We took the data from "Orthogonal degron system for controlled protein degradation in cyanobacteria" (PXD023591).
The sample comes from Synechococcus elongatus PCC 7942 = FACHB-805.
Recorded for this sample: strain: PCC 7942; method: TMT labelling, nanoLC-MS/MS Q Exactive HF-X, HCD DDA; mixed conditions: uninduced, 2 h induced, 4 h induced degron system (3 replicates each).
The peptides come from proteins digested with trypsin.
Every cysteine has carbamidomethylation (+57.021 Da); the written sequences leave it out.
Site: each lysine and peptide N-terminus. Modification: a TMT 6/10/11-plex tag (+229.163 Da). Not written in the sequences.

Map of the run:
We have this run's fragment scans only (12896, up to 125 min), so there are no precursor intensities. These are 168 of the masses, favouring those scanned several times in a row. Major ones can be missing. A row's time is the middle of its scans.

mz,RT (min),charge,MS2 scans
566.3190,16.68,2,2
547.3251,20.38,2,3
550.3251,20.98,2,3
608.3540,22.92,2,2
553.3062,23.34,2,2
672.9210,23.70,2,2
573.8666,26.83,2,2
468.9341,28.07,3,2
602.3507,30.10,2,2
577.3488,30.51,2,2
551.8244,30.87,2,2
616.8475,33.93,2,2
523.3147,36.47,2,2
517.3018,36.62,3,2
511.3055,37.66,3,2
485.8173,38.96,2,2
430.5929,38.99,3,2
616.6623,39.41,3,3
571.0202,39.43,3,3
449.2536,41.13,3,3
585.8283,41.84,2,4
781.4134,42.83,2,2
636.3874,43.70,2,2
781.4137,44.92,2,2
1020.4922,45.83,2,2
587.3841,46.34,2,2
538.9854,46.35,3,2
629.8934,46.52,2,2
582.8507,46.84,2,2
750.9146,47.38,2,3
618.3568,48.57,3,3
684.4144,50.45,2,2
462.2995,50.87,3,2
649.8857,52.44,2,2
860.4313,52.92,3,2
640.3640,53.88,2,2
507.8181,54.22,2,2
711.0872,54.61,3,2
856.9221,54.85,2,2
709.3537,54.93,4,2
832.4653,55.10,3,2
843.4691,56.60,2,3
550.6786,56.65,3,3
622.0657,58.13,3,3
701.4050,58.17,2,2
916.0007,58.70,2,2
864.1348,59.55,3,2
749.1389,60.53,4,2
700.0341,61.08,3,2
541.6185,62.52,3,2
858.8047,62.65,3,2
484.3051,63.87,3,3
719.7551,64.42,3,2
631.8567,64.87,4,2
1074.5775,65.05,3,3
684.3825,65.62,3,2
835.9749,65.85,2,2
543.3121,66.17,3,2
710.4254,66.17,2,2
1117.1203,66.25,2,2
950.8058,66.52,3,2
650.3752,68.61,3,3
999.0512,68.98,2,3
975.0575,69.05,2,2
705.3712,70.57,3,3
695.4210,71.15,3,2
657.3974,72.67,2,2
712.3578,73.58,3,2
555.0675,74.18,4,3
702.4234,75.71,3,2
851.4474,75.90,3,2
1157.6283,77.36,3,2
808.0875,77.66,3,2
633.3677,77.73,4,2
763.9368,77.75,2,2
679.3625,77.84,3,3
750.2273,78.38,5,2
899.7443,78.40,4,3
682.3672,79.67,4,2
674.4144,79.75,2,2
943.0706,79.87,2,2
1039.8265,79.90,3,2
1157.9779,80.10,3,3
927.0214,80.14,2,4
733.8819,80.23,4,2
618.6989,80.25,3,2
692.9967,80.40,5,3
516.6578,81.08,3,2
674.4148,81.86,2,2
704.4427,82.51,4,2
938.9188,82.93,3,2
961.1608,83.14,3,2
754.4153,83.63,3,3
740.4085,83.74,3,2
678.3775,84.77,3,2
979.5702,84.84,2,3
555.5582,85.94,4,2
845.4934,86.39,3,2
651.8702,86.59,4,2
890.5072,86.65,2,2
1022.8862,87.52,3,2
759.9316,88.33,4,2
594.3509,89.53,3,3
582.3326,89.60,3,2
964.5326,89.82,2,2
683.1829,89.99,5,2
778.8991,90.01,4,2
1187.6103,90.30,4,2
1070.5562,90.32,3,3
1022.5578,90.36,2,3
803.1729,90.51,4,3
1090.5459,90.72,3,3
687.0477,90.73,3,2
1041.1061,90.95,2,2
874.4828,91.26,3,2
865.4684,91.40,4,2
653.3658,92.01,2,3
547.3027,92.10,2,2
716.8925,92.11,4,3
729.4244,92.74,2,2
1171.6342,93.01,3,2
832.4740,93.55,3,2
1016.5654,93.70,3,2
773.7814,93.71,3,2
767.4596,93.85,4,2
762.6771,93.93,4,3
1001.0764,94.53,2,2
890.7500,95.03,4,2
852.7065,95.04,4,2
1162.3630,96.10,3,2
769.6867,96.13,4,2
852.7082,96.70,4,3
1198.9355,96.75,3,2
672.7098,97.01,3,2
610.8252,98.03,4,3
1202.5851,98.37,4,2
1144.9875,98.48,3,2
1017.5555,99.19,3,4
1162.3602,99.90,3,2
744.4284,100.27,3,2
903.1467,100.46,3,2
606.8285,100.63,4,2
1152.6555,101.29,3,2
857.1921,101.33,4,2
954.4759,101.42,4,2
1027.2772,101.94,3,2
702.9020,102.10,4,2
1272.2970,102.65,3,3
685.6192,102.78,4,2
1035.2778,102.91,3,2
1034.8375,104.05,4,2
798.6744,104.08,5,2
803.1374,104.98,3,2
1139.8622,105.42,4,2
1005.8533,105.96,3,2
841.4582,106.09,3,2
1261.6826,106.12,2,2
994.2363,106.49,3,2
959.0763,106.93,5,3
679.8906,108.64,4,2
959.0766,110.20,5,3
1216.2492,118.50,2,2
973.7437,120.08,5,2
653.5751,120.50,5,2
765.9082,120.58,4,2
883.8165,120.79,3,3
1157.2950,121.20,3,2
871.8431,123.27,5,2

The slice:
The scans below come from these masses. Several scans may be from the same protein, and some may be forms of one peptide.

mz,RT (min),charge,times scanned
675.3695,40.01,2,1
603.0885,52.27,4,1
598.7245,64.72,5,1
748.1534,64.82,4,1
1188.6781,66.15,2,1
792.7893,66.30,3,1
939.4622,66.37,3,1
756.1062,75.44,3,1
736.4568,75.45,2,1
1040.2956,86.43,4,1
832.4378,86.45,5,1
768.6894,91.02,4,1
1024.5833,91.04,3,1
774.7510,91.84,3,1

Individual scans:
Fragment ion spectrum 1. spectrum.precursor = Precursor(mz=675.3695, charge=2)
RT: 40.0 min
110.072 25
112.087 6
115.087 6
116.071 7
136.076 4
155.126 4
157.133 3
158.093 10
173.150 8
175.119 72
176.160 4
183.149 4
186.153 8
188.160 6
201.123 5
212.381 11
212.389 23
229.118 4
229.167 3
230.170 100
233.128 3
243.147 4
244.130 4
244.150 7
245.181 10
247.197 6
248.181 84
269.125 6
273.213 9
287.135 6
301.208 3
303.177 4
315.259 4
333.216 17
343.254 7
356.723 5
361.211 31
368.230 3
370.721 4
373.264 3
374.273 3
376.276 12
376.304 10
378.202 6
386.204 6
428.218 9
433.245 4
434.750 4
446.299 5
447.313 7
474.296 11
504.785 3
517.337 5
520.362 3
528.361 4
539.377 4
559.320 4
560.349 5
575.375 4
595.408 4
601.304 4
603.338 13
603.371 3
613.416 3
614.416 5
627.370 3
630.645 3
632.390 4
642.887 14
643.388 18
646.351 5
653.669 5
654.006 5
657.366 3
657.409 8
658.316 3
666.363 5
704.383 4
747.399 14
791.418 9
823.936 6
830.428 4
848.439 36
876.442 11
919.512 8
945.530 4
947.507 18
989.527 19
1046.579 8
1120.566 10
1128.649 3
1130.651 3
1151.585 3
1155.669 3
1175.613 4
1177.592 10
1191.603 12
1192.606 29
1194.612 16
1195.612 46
Assignment: MIETSGVVER
How sure: confident, 99%
Source protein: Translation initiation factor IF-1 (SEB0016, Q935Y0)
Annotation:
230.170 whole tag
175.119 y1
848.439 b6
361.211 b1
989.527 y9
947.507 b7
333.216 a1
747.399 y7
603.338 b3
876.442 y8
474.296 b2
158.093 y1-NH3
791.418 b5
1046.579 b8
919.512 a7
112.087 immonium R-NH3
287.135 y2-NH3
386.204 y3-NH3
666.363 precursor-H2O^2+
646.351 y6
446.299 a2
830.428 b6-H2O
704.383 b4
559.320 y5
244.130 int SGV
1175.613 b9

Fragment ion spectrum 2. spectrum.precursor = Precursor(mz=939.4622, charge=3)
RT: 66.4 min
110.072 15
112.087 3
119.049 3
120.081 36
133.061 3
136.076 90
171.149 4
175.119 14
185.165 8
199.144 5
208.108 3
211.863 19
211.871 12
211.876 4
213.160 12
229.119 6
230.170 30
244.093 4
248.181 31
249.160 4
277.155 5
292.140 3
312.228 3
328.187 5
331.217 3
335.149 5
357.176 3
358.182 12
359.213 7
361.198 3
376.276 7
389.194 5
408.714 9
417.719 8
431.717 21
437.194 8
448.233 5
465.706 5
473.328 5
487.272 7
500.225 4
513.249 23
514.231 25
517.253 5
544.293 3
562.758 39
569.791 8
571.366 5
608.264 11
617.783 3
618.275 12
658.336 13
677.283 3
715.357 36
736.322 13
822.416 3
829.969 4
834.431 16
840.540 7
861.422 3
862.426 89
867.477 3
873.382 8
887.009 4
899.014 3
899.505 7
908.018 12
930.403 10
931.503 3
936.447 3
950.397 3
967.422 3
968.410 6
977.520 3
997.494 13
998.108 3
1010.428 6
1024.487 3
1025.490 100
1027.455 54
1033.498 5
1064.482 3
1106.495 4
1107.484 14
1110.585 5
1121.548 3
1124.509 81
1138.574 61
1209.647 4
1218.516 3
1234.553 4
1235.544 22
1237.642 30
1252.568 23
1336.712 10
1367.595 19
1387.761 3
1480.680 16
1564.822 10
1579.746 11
Assignment: EQGNGFYLVVLDQPPGHQCLCR
How sure: confident, 99%
Source protein: Translation initiation factor IF-1 (SEB0016, Q935Y0)
Annotation:
1025.490 b7
136.076 immonium Y
862.426 b6
1124.509 y9
1138.574 b8
1027.455 y8
562.758 y9^2+
715.357 b5
120.081 immonium F
230.170 whole tag
1237.642 b9
514.231 y8^2+
1252.568 y10
1235.544 y10-NH3
1367.595 y11
1480.680 y12
834.431 a6
110.072 immonium H
175.119 y1
1107.484 y9-NH3
997.494 a7
736.322 y5
658.336 b4
213.160 int LV
618.275 y10-NH3^2+
608.264 y4
1579.746 y13
1336.712 b10
930.403 y7
1564.822 b12
873.382 y6
437.194 y6^2+
185.165 int LV-CO
359.213 b1
487.272 b2
1010.428 y8-NH3
229.119 int LD
199.144 int VV
1110.585 a8
277.155 int YL
517.253 int PPGHQ
465.706 y7^2+
335.149 y2
389.194 int PPGH
328.187 int VLD
448.233 y3
1209.647 a9
171.149 int VV-CO
244.093 int DQ
249.160 int YL-CO
1121.548 b8-NH3
544.293 b3
357.176 int LDQ
112.087 immonium R-NH3
292.140 int PGH
331.217 a1
677.283 int PPGHQC
312.228 int LVV

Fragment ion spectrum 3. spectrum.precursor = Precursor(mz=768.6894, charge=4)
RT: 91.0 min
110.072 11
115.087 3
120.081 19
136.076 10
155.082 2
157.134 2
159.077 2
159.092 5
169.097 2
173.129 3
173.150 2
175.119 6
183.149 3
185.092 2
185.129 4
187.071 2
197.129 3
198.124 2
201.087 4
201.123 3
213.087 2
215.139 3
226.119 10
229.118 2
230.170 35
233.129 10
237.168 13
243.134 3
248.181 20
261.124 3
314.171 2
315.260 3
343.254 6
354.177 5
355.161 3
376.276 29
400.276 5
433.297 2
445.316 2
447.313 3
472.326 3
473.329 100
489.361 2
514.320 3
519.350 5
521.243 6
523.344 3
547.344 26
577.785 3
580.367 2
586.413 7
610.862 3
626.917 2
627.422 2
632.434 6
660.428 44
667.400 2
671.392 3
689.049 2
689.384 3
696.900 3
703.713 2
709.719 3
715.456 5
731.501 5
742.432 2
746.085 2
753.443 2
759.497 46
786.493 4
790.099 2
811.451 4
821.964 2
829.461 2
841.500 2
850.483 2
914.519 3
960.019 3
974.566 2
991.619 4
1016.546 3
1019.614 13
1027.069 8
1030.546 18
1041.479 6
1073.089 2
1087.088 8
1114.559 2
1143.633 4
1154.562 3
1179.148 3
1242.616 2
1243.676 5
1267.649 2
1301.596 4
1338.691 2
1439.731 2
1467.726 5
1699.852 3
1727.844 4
Assignment: LGFIVPYPQQAAMREEILAELPK
How sure: confident, 99%
Source protein: Uncharacterized protein (Synpcc7942_0233, Q31RQ4)
Annotation:
473.329 y2
759.497 b5
660.428 b4
230.170 whole tag
376.276 y1
547.344 b3
120.081 immonium F
1030.546 b16^2+
1019.614 b7
237.168 y2^2+
136.076 immonium Y
226.119 int PQ
233.129 int PY-CO
1027.069 y16^2+
1087.088 b17^2+
586.413 y3
632.434 a4
343.254 b1
354.177 int PQQ
519.350 a3
731.501 a5
1243.676 b20^2+
715.456 y4
400.276 b2
185.129 int LA
786.493 y5
201.087 int AE
991.619 a7
1143.633 b18^2+
1179.148 b19^2+
261.124 int PY
215.139 int EI-CO
914.519 y14^2+
315.260 a1
243.134 int EI
197.129 int VP
157.134 int LA-CO
198.124 int PQ-CO
314.171 int LAE
850.483 y13^2+

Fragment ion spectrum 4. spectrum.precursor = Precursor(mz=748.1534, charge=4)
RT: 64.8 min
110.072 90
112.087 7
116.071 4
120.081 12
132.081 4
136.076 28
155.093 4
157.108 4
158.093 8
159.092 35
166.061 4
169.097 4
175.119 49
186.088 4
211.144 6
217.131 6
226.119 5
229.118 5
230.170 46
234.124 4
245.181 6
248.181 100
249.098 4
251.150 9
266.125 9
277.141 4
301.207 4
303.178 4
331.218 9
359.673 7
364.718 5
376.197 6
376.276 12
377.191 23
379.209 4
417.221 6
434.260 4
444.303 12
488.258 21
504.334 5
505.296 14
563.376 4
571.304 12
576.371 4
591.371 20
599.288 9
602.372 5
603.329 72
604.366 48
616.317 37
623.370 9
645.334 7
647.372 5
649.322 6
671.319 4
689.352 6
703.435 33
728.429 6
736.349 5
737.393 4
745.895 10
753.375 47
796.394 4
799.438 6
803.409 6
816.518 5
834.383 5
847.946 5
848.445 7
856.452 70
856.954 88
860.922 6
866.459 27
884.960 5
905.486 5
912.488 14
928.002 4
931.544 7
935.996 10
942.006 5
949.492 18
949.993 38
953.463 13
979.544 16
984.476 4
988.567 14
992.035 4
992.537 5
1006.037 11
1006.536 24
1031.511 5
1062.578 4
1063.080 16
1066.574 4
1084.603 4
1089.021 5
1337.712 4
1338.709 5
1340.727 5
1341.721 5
Assignment: TLFHAGIDRQEVDWLLLHQANQR
How sure: confident, 99%
Source protein: Beta-ketoacyl-[acyl-carrier-protein] synthase III (fabH, Q31N84)
Annotation:
110.072 immonium H
856.954 b13^2+ iso1
856.452 b13^2+
175.119 y1
753.375 y6
230.170 whole tag
949.993 b14^2+ iso1
616.317 y5
159.092 immonium W
866.459 y7
1006.536 b15^2+ iso1
377.191 y6^2+
488.258 y4
591.371 b3
949.492 b14^2+
979.544 y8
120.081 immonium F
444.303 b2
571.304 b13^3+
1006.037 b15^2+
266.125 int HQ
251.150 int LH
331.218 b1
599.288 y5-NH3
158.093 y1-NH3
848.445 b13-NH3^2+ iso1
112.087 immonium R-NH3
728.429 b4
417.221 y3
364.718 b4^2+
847.946 b13-NH3^2+
736.349 y6-NH3
229.118 int ID
379.209 int LHQ
1062.578 b16^2+
157.108 y1-H2O
303.178 y2
1084.603 b8
563.376 a3
186.088 int AN
Likely interfering peptide: GFAVVLDGVNADDLGDHRPGLQAAAER/4 at m/z 748.89, with b2 434.260, b3 505.296, b4 604.366, y6 645.334, b5 703.435, b6 816.518, y9 912.488, b7 931.544, b8 988.567

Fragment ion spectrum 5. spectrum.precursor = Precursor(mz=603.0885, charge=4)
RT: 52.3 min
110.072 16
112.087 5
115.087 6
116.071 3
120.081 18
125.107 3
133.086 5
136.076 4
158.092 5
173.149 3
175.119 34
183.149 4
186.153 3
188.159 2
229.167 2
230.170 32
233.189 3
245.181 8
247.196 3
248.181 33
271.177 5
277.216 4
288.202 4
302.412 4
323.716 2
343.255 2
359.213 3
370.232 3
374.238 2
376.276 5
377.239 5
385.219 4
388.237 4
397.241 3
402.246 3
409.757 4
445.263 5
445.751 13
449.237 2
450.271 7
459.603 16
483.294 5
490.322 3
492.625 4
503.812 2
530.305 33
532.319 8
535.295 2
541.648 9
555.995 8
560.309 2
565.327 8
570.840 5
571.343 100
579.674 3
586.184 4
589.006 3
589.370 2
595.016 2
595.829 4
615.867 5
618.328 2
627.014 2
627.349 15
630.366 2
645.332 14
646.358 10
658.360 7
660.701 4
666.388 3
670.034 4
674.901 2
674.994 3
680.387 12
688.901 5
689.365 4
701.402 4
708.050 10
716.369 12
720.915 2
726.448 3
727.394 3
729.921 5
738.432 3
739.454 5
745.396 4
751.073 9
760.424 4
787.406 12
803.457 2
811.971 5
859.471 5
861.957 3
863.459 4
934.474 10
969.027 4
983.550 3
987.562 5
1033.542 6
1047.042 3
Assignment: FIREDKEVFAADGANLR
How sure: confident, 99%
Source protein: Probable ferredoxin (Synpcc7942_0698, Q31QD9)
Annotation:
175.119 y1
530.305 y5
230.170 whole tag
120.081 immonium F
459.603 b7^3+
627.349 b12^3+
645.332 y6
445.751 b5^2+
680.387 b7-NH3^2+
787.406 y8
716.369 y7
646.358 b13^3+
934.474 y9
708.050 b15^3+
541.648 b9^3+
565.327 b10^3+
1033.542 y10
811.971 b9^2+
688.901 b7^2+
158.092 y1-NH3
112.087 immonium R-NH3
729.921 b8-NH3^2+
271.177 y2-NH3
615.867 b6-NH3^2+
377.239 b1
492.625 b8^3+
670.034 b14^3+
701.402 int DKEV
388.237 b4^2+
969.027 b13^2+
288.202 y2
760.424 y12^2+
385.219 y3-NH3
589.006 b11^3+
402.246 y3
738.432 b8^2+
490.322 b2
803.457 b9-NH3^2+
323.716 b3^2+

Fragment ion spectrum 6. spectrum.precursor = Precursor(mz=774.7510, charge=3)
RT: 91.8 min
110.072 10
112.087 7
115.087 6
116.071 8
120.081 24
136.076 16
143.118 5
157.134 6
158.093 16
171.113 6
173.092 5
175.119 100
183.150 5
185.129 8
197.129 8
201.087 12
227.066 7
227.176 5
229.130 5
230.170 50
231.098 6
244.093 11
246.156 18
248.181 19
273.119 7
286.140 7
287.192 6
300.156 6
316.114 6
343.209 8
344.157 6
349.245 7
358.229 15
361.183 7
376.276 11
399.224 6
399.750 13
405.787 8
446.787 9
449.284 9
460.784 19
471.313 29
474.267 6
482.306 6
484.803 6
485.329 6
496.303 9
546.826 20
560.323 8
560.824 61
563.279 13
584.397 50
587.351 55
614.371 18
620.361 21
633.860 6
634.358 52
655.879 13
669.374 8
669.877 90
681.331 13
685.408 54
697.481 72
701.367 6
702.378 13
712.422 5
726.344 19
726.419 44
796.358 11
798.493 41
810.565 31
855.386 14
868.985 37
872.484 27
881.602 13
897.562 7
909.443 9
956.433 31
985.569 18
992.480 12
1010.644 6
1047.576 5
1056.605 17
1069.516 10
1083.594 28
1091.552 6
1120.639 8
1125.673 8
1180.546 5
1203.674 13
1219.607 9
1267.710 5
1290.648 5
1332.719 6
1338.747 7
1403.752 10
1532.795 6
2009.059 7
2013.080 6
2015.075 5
Assignment: QLILLAEDQLTEYSTEAR
How sure: confident, 99%
Source protein: Uncharacterized protein (Synpcc7942_0233, Q31RQ4)
Annotation:
175.119 y1
697.481 b4
584.397 b3
230.170 whole tag
810.565 b5
956.433 y8
471.313 b2
726.344 y6
246.156 y2
136.076 immonium Y
158.093 y1-NH3
358.229 b1
855.386 y7
881.602 b6
563.279 y5
1069.516 y9
1125.673 b8
112.087 immonium R-NH3
316.114 int AED
1010.644 b7
229.130 y2-NH3
1180.546 y10-NH3
Likely interfering peptide: GFKEAEFAIVADIIADR/3 at m/z 775.11, with y3 361.183, y4 474.267, y5 587.351, y6 702.378, y8 872.484, y9 985.569, y10 1056.605, b6 1120.639, y11 1203.674, b7 1267.710, y12 1332.719, b8 1338.747, y13 1403.752, y14 1532.795

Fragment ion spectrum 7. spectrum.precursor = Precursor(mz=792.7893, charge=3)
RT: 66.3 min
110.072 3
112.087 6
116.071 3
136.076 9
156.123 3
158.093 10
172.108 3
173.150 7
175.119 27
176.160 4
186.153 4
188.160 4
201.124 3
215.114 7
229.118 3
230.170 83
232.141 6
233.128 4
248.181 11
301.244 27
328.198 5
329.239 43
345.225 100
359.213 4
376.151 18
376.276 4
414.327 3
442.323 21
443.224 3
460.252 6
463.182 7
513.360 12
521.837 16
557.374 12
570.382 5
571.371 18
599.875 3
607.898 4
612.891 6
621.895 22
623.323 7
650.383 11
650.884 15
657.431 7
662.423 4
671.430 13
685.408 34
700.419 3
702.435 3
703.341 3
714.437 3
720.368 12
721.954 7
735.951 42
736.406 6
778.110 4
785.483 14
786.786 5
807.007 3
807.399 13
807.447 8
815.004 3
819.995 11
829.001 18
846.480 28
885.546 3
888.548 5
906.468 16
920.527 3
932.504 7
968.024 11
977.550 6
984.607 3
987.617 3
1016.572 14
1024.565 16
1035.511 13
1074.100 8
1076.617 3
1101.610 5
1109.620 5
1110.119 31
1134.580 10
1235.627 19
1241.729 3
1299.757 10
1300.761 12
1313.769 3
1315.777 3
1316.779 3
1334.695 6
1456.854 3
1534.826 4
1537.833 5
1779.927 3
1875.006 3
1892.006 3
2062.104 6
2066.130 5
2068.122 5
Assignment: VLAGDKVTVEVSPYDLGR
How sure: confident, 99%
Source protein: Translation initiation factor IF-1 (SEB0016, Q935Y0)
Annotation:
345.225 y3
230.170 whole tag
329.239 b1
735.951 b10^2+
685.408 b5
846.480 y13^2+
301.244 a1
175.119 y1
621.895 b8^2+
442.323 b2
1235.627 y11
829.001 b12^2+
571.371 b7^2+
376.151 int PYD
906.468 y8
521.837 b6^2+
1024.565 y17^2+
785.483 b11^2+
1016.572 b15^2+
1035.511 y9
807.399 y7
671.430 b9^2+
513.360 b3
720.368 y6
819.995 b12-H2O^2+
968.024 y16^2+
1134.580 y10
158.093 y1-NH3
136.076 immonium Y
932.504 y15^2+
463.182 int SPYD
215.114 y2-NH3
1334.695 y12
112.087 immonium R-NH3
612.891 b8-H2O^2+
232.141 y2
460.252 y4
328.198 y3-NH3
786.786 precursor-H2O^3+
570.382 b4
662.423 b9-H2O^2+
703.341 y6-NH3
201.124 int VT
443.224 y4-NH3
414.327 a2
229.118 int VE

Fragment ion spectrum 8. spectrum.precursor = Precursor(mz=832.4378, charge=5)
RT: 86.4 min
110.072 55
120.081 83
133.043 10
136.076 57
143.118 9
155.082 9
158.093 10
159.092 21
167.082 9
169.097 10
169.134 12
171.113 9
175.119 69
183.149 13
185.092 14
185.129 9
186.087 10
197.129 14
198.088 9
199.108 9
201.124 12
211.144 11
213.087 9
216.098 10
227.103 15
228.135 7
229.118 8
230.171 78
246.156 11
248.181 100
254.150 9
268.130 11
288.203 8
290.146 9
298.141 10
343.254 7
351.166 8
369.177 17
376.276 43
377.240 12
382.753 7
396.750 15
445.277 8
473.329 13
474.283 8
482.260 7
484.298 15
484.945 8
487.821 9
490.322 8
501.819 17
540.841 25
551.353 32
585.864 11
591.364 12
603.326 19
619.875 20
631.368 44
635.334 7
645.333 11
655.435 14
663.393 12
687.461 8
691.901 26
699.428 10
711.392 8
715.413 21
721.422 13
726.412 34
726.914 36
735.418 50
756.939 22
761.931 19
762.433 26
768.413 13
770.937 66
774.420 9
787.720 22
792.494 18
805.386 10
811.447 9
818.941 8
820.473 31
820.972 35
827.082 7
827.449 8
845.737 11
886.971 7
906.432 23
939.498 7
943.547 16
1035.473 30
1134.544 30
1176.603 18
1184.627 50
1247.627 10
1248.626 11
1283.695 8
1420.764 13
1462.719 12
Assignment: TRPGVGVAITGSGSAVPSTTLSNDQLSQLVETSDEWIR
How sure: confident, 99%
Source protein: Beta-ketoacyl-[acyl-carrier-protein] synthase III (fabH, Q31N84)
Annotation:
230.171 whole tag
175.119 y1
770.937 b15^2+
735.418 b14^2+
726.914 b14-H2O^2+ iso1
820.972 b16^2+ iso1
726.412 b14-H2O^2+
820.473 b16^2+
1035.473 y8
1134.544 y9
691.901 b13^2+
762.433 b15-H2O^2+ iso1
540.841 b9^2+
906.432 y7
159.092 immonium W
619.875 b11^2+
761.931 b15-H2O^2+
603.326 y4
484.298 b8^2+
1462.719 y12
591.364 b10^2+
663.393 b12^2+
1248.626 y10 iso1
1247.627 y10
158.093 y1-NH3
805.386 y6
216.098 int GSA
254.150 int PGV
198.088 int GSA-H2O
474.283 y3
288.203 y2
351.166 y5-NH3^2+
228.135 int GVA

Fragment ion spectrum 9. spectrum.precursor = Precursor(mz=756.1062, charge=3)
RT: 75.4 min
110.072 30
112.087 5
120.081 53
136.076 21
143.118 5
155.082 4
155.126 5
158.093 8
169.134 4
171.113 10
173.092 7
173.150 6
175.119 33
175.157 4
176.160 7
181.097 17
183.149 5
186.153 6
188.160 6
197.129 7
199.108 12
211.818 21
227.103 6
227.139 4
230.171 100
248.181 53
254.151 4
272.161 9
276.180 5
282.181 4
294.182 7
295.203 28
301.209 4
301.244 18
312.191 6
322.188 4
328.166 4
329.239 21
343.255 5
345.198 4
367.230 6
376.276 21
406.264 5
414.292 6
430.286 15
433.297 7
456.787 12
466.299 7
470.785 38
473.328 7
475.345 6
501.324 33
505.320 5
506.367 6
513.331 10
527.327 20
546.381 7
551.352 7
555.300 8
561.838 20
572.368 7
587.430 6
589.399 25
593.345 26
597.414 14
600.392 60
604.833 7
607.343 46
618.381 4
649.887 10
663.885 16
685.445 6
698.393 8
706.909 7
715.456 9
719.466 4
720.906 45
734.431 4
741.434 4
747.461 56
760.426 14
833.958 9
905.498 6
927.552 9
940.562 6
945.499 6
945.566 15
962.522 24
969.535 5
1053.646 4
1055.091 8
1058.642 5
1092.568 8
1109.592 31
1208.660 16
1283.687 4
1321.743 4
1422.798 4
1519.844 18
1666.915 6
Assignment: VTAVFPTLVFGGGSDGKR
How sure: confident, 99%
Source protein: NAD-dependent epimerase/dehydratase domain-containing protein (Synpcc7942_1087, Q31PA2)
Annotation:
230.171 whole tag
600.392 b4
747.461 b5
120.081 immonium F
501.324 b3
175.119 y1
1109.592 y9
295.203 y3^2+
589.399 y3
962.522 y8
329.239 b1
1519.844 y13
301.244 a1
181.097 int PT-H2O
1208.660 y10
945.566 b7
430.286 b2
760.426 y13^2+
199.108 int PT
171.113 int AV
833.958 y14^2+
927.552 b7-H2O
272.161 int TAV
158.093 y1-NH3
1092.568 y9-NH3
555.300 y9^2+
572.368 y3-NH3
473.328 a3
173.092 int TA
294.182 int PTL-H2O
604.833 y10^2+
1666.915 y14
905.498 y7
945.499 y8-NH3
312.191 int PTL
143.118 int AV-CO
1058.642 b8
112.087 immonium R-NH3
969.535 y17^2+
155.082 int TA-H2O
254.151 int TAV-H2O
1321.743 y11
719.466 a5
1422.798 y12

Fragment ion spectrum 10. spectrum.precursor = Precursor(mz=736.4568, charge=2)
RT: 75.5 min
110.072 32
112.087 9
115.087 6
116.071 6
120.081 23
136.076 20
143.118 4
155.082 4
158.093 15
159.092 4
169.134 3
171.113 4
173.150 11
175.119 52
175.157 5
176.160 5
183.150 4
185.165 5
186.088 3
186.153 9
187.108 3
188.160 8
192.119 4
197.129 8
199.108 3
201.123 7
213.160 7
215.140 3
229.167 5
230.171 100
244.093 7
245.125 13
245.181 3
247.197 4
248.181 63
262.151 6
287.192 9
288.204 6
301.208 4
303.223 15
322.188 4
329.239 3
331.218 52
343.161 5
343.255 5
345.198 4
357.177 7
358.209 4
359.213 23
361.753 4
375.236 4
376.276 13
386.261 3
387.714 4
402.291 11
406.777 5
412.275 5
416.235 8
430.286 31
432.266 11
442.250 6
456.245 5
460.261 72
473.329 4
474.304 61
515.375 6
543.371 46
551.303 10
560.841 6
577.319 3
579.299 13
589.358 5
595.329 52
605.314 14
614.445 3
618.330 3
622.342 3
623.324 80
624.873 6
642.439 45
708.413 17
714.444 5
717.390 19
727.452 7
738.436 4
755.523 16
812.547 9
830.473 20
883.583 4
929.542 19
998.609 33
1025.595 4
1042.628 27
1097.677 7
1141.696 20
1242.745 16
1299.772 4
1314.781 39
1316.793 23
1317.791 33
Assignment: TVLVIGADVLSR
How sure: confident, 99%
Source protein: Beta-ketoacyl-[acyl-carrier-protein] synthase III (fabH, Q31N84)
Annotation:
230.171 whole tag
474.304 y4
175.119 y1
331.218 b1
543.371 b3
642.439 b4
998.609 b8
430.286 b2
1042.628 y10
830.473 y8
1141.696 y11
929.542 y9
717.390 y7
755.523 b5
303.223 a1
158.093 y1-NH3
245.125 y2-NH3
402.291 a2
812.547 b6
112.087 immonium R-NH3
357.177 int IGAD
727.452 precursor-H2O^2+
1097.677 b9
244.093 int GAD
262.151 y2
515.375 a3
343.161 int GADV
412.275 b2-H2O
883.583 b7
375.236 y3
358.209 y3-NH3
1025.595 y10-NH3
614.445 a4

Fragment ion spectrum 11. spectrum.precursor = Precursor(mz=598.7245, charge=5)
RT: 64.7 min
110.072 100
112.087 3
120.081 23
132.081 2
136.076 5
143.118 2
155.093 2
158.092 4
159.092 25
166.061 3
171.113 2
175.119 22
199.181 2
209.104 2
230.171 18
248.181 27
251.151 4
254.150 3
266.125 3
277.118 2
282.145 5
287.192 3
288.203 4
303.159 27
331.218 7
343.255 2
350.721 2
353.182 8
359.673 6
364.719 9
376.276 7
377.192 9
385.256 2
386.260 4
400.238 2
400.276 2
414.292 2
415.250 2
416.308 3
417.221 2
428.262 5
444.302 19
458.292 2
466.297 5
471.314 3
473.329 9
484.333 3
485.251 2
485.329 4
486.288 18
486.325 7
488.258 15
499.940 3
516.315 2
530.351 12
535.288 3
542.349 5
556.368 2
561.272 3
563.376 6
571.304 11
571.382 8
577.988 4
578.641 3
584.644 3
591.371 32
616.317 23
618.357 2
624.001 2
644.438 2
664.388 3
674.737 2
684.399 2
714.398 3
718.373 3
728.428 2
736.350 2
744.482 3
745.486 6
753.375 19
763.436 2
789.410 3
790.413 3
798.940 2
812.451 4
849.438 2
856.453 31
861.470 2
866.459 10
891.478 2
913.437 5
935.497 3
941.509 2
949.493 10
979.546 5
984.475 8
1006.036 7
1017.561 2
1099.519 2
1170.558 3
The same neutral mass as scan 4, at another charge and at about the same time. Recurring here: scan 4's y1, y3, y4, y5, y6, y6^2+, y7 and y8.
Assignment: TLFHAGIDRQEVDWLLLHQANQR
How sure: confident, 99%
Source protein: Beta-ketoacyl-[acyl-carrier-protein] synthase III (fabH, Q31N84)
Annotation:
110.072 immonium H
591.371 b3
856.453 b13^2+
159.092 immonium W
120.081 immonium F
616.317 y5
175.119 y1
753.375 y6
444.302 b2
230.171 whole tag
488.258 y4
571.304 b13^3+
866.459 y7
949.493 b14^2+
364.719 b4^2+
377.192 y6^2+
1006.036 b15^2+
331.218 b1
563.376 a3
979.546 y8
158.092 y1-NH3
251.151 int LH
266.125 int HQ
416.308 a2
112.087 immonium R-NH3
499.940 b11^3+
143.118 int GI-CO
736.350 y6-NH3
728.428 b4
171.113 int GI
798.940 b12^2+
209.104 int HA
400.238 b5^2+
417.221 y3
849.438 y21^3+

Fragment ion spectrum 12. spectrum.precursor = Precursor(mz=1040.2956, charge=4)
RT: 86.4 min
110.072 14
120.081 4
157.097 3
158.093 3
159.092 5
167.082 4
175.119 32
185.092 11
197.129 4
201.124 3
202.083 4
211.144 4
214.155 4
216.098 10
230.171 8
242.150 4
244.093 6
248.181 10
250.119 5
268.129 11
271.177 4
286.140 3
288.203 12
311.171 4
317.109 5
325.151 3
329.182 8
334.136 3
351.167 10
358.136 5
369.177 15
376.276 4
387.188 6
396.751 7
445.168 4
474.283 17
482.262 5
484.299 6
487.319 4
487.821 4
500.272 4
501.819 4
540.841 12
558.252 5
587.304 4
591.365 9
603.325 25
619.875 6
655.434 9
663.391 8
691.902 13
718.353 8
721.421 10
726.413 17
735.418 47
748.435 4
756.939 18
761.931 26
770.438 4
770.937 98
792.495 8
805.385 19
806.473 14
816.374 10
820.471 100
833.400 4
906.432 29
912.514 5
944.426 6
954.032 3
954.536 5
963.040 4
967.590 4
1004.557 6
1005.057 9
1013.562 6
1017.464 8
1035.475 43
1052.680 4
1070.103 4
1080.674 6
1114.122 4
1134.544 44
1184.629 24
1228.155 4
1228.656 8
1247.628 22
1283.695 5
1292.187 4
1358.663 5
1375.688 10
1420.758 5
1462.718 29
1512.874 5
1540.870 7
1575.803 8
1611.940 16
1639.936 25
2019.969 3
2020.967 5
Same neutral mass as scan 8, in a different charge state and at about the same time. Recurring here: that scan's y3, y4, y6, y7, y8, y9, y10 and y12.
Assignment: TRPGVGVAITGSGSAVPSTTLSNDQLSQLVETSDEWIR
How sure: confident, 99%
Source protein: Beta-ketoacyl-[acyl-carrier-protein] synthase III (fabH, Q31N84)
Annotation:
820.471 b16^2+
770.937 b15^2+
735.418 b14^2+
1134.544 y9
1035.475 y8
175.119 y1
1462.718 y12
906.432 y7
761.931 b15-H2O^2+
603.325 y4
1639.936 b16
1247.628 y10
805.385 y6
726.413 b14-H2O^2+
474.283 y3
1611.940 a16
691.902 b13^2+
288.203 y2
540.841 b9^2+
268.129 int PST-H2O
185.092 int PS
351.167 y5-NH3^2+
216.098 int SQ
1375.688 y11
591.365 b10^2+
1005.057 b20-NH3^2+
230.171 whole tag
718.353 y5
1228.656 b24^2+ iso1
1575.803 y13
1017.464 y8-H2O
329.182 int QLS
663.391 b12^2+
1540.870 b15
1013.562 b20^2+
1080.674 b9
387.188 int PSTT
244.093 int DQ
619.875 b11^2+
1004.557 b20-H2O^2+
484.299 b8^2+
1358.663 y11-NH3
317.109 int SND
1512.874 a15
912.514 b18^2+
2020.967 y17 iso1
954.536 b19-H2O^2+ iso1
358.136 int NDQ
159.092 immonium W
202.083 int SN
445.168 int SNDQ
1228.155 b24^2+
967.590 b8
500.272 int PSTTL
487.319 b2
214.155 int QL-CO
311.171 int PGVG
167.082 int PS-H2O
271.177 y2-NH3
242.150 int QL
1070.103 b21^2+
963.040 b19^2+
1292.187 b25^2+
587.304 int PSTTLS
1052.680 a9
197.129 int VP
2019.969 y17
157.097 int GV
286.140 int PST
201.124 int LS
158.093 y1-NH3
954.032 b19-H2O^2+

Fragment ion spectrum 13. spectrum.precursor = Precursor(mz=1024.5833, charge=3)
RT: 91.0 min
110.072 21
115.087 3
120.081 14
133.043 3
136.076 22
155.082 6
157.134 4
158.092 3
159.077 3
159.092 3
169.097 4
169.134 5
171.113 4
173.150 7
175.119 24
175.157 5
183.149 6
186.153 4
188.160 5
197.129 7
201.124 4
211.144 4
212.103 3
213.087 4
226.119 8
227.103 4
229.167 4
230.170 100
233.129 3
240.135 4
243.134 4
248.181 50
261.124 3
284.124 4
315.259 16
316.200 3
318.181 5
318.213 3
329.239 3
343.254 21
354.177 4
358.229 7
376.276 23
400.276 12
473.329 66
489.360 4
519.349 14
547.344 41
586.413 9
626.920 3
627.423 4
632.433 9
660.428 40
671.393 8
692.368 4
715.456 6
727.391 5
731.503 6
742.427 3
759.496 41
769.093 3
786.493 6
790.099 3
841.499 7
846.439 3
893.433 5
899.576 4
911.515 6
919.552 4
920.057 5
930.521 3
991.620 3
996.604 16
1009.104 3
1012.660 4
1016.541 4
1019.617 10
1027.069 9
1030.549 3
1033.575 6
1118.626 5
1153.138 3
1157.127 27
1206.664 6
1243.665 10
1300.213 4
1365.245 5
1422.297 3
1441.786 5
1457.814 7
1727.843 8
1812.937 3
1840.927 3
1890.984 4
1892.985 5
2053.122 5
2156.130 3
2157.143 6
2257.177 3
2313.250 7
Same neutral mass as scan 3, at another charge and at about the same time. Recurring here: that scan's b16^2+, b20^2+, y1, y2, y3, y4, y5 and y16^2+.
Assignment: LGFIVPYPQQAAMREEILAELPK
How sure: confident, 99%
Source protein: Uncharacterized protein (Synpcc7942_0233, Q31RQ4)
Annotation:
230.170 whole tag
473.329 y2
759.496 b5
547.344 b3
660.428 b4
1157.127 y18^2+
376.276 y1
136.076 immonium Y
343.254 b1
315.259 a1
120.081 immonium F
519.349 a3
400.276 b2
1019.617 b7
1243.665 b20^2+
1027.069 y16^2+
586.413 y3
632.433 a4
226.119 int PQ
197.129 int VP
358.229 y4^2+
2313.250 y18
2157.143 b17-NH3 iso1
1206.664 y19^2+
183.149 int LP-CO
731.503 a5
715.456 y4
786.493 y5
318.181 int GFI
1365.245 y22^2+
2053.122 y16
169.134 int VP-CO
899.576 y6
1300.213 b21^2+
354.177 int PQQ
211.144 int LP
243.134 int EI
1012.660 y7
233.129 int PY-CO
991.620 a7
261.124 int PY
1030.549 b16^2+
2156.130 b17-NH3

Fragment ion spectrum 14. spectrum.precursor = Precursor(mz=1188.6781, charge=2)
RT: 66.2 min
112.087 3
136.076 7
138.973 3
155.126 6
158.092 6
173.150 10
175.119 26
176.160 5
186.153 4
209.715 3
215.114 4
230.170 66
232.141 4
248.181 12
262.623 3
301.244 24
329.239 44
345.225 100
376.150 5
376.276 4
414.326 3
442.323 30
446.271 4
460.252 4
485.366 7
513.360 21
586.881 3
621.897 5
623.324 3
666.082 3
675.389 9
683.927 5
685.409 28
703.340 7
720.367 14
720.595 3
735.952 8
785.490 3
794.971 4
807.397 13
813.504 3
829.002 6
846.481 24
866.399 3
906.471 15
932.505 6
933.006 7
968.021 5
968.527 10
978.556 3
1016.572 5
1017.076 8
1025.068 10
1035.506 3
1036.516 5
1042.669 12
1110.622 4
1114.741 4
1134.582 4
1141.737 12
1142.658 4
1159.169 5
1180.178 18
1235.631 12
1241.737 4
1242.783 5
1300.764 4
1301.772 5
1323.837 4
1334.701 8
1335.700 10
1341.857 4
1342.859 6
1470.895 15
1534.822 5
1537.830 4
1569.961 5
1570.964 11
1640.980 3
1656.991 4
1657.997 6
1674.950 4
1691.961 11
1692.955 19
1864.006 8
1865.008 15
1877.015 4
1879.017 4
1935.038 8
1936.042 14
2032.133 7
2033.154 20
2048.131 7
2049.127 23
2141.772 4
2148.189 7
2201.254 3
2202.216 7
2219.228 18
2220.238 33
Same neutral mass as scan 7, in a different charge state and at about the same time. Recurring here: scan 7's y8, y9, y10, y11, y12, y13^2+, y15^2+ and y16^2+.
Assignment: VLAGDKVTVEVSPYDLGR
How sure: confident, 99%
Source protein: Translation initiation factor IF-1 (SEB0016, Q935Y0)
Annotation:
345.225 y3
230.170 whole tag
329.239 b1
442.323 b2
685.409 b5
175.119 y1
846.481 y13^2+
301.244 a1
513.360 b3
1692.955 y13 iso1
1180.178 precursor-NH3^2+
906.471 y8
1470.895 b10
1865.008 y15 iso1
720.367 y6
1936.042 y16 iso1
807.397 y7
1235.631 y11
1141.737 b7
1042.669 b6
1691.961 y13
968.527 y16^2+ iso1
1335.700 y12 iso1
1334.701 y12
1935.038 y16
1017.076 b15^2+ iso1
735.952 b10^2+
1864.006 y15
703.340 y6-NH3
933.006 y15^2+ iso1
2032.133 b15
2048.131 y17
136.076 immonium Y
485.366 a3
829.002 b12^2+
1657.997 b12 iso1
1342.859 b9 iso1
158.092 y1-NH3
932.505 y15^2+
1569.961 b11
968.021 y16^2+
1242.783 b8
1016.572 b15^2+
376.150 int PYD
1134.582 y10
460.252 y4
215.114 y2-NH3
232.141 y2
1341.857 b9
1323.837 b9-H2O
1656.991 b12
785.490 b11^2+
112.087 immonium R-NH3
414.326 a2
1035.506 y9

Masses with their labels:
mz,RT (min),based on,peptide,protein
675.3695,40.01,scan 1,MIETSGVVER,Translation initiation factor IF-1 (Q935Y0)
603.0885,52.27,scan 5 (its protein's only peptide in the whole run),FIREDKEVFAADGANLR,Probable ferredoxin (Q31QD9) (rests on one peptide)
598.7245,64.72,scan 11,TLFHAGIDRQEVDWLLLHQANQR,fabH
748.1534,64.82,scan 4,TLFHAGIDRQEVDWLLLHQANQR,fabH
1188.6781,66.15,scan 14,VLAGDKVTVEVSPYDLGR,Translation initiation factor IF-1 (Q935Y0)
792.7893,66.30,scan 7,VLAGDKVTVEVSPYDLGR,Translation initiation factor IF-1 (Q935Y0)
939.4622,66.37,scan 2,EQGNGFYLVVLDQPPGHQCLCR,Translation initiation factor IF-1 (Q935Y0)
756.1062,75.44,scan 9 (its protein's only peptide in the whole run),VTAVFPTLVFGGGSDGKR,NAD-dependent epimerase/dehydratase domain-containing protein (Q31PA2) (rests on one peptide)
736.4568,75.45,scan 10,TVLVIGADVLSR,fabH
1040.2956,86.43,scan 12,TRPGVGVAITGSGSAVPSTTLSNDQLSQLVETSDEWIR,fabH
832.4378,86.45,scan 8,TRPGVGVAITGSGSAVPSTTLSNDQLSQLVETSDEWIR,fabH
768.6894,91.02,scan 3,LGFIVPYPQQAAMREEILAELPK,Uncharacterized protein (Q31RQ4)
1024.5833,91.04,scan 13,LGFIVPYPQQAAMREEILAELPK,Uncharacterized protein (Q31RQ4)
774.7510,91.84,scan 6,QLILLAEDQLTEYSTEAR,Uncharacterized protein (Q31RQ4)

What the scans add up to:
- Scans 1, 2, 7 and 14: 3 peptides of Translation initiation factor IF-1 (SEB0016, Q935Y0). These scans cover residues 1-32 and 44-61 of its 70 residues.
- Scans 3, 6 and 13: 2 peptides of Uncharacterized protein (Synpcc7942_0233, Q31RQ4). These scans cover residues 6-23 and 32-54 of its 141 residues.
- Scans 4, 8, 10, 11 and 12: 3 peptides of Beta-ketoacyl-[acyl-carrier-protein] synthase III (fabH, Q31N84). These scans cover residues 2-39, 138-149 and 241-263 of its 335 residues.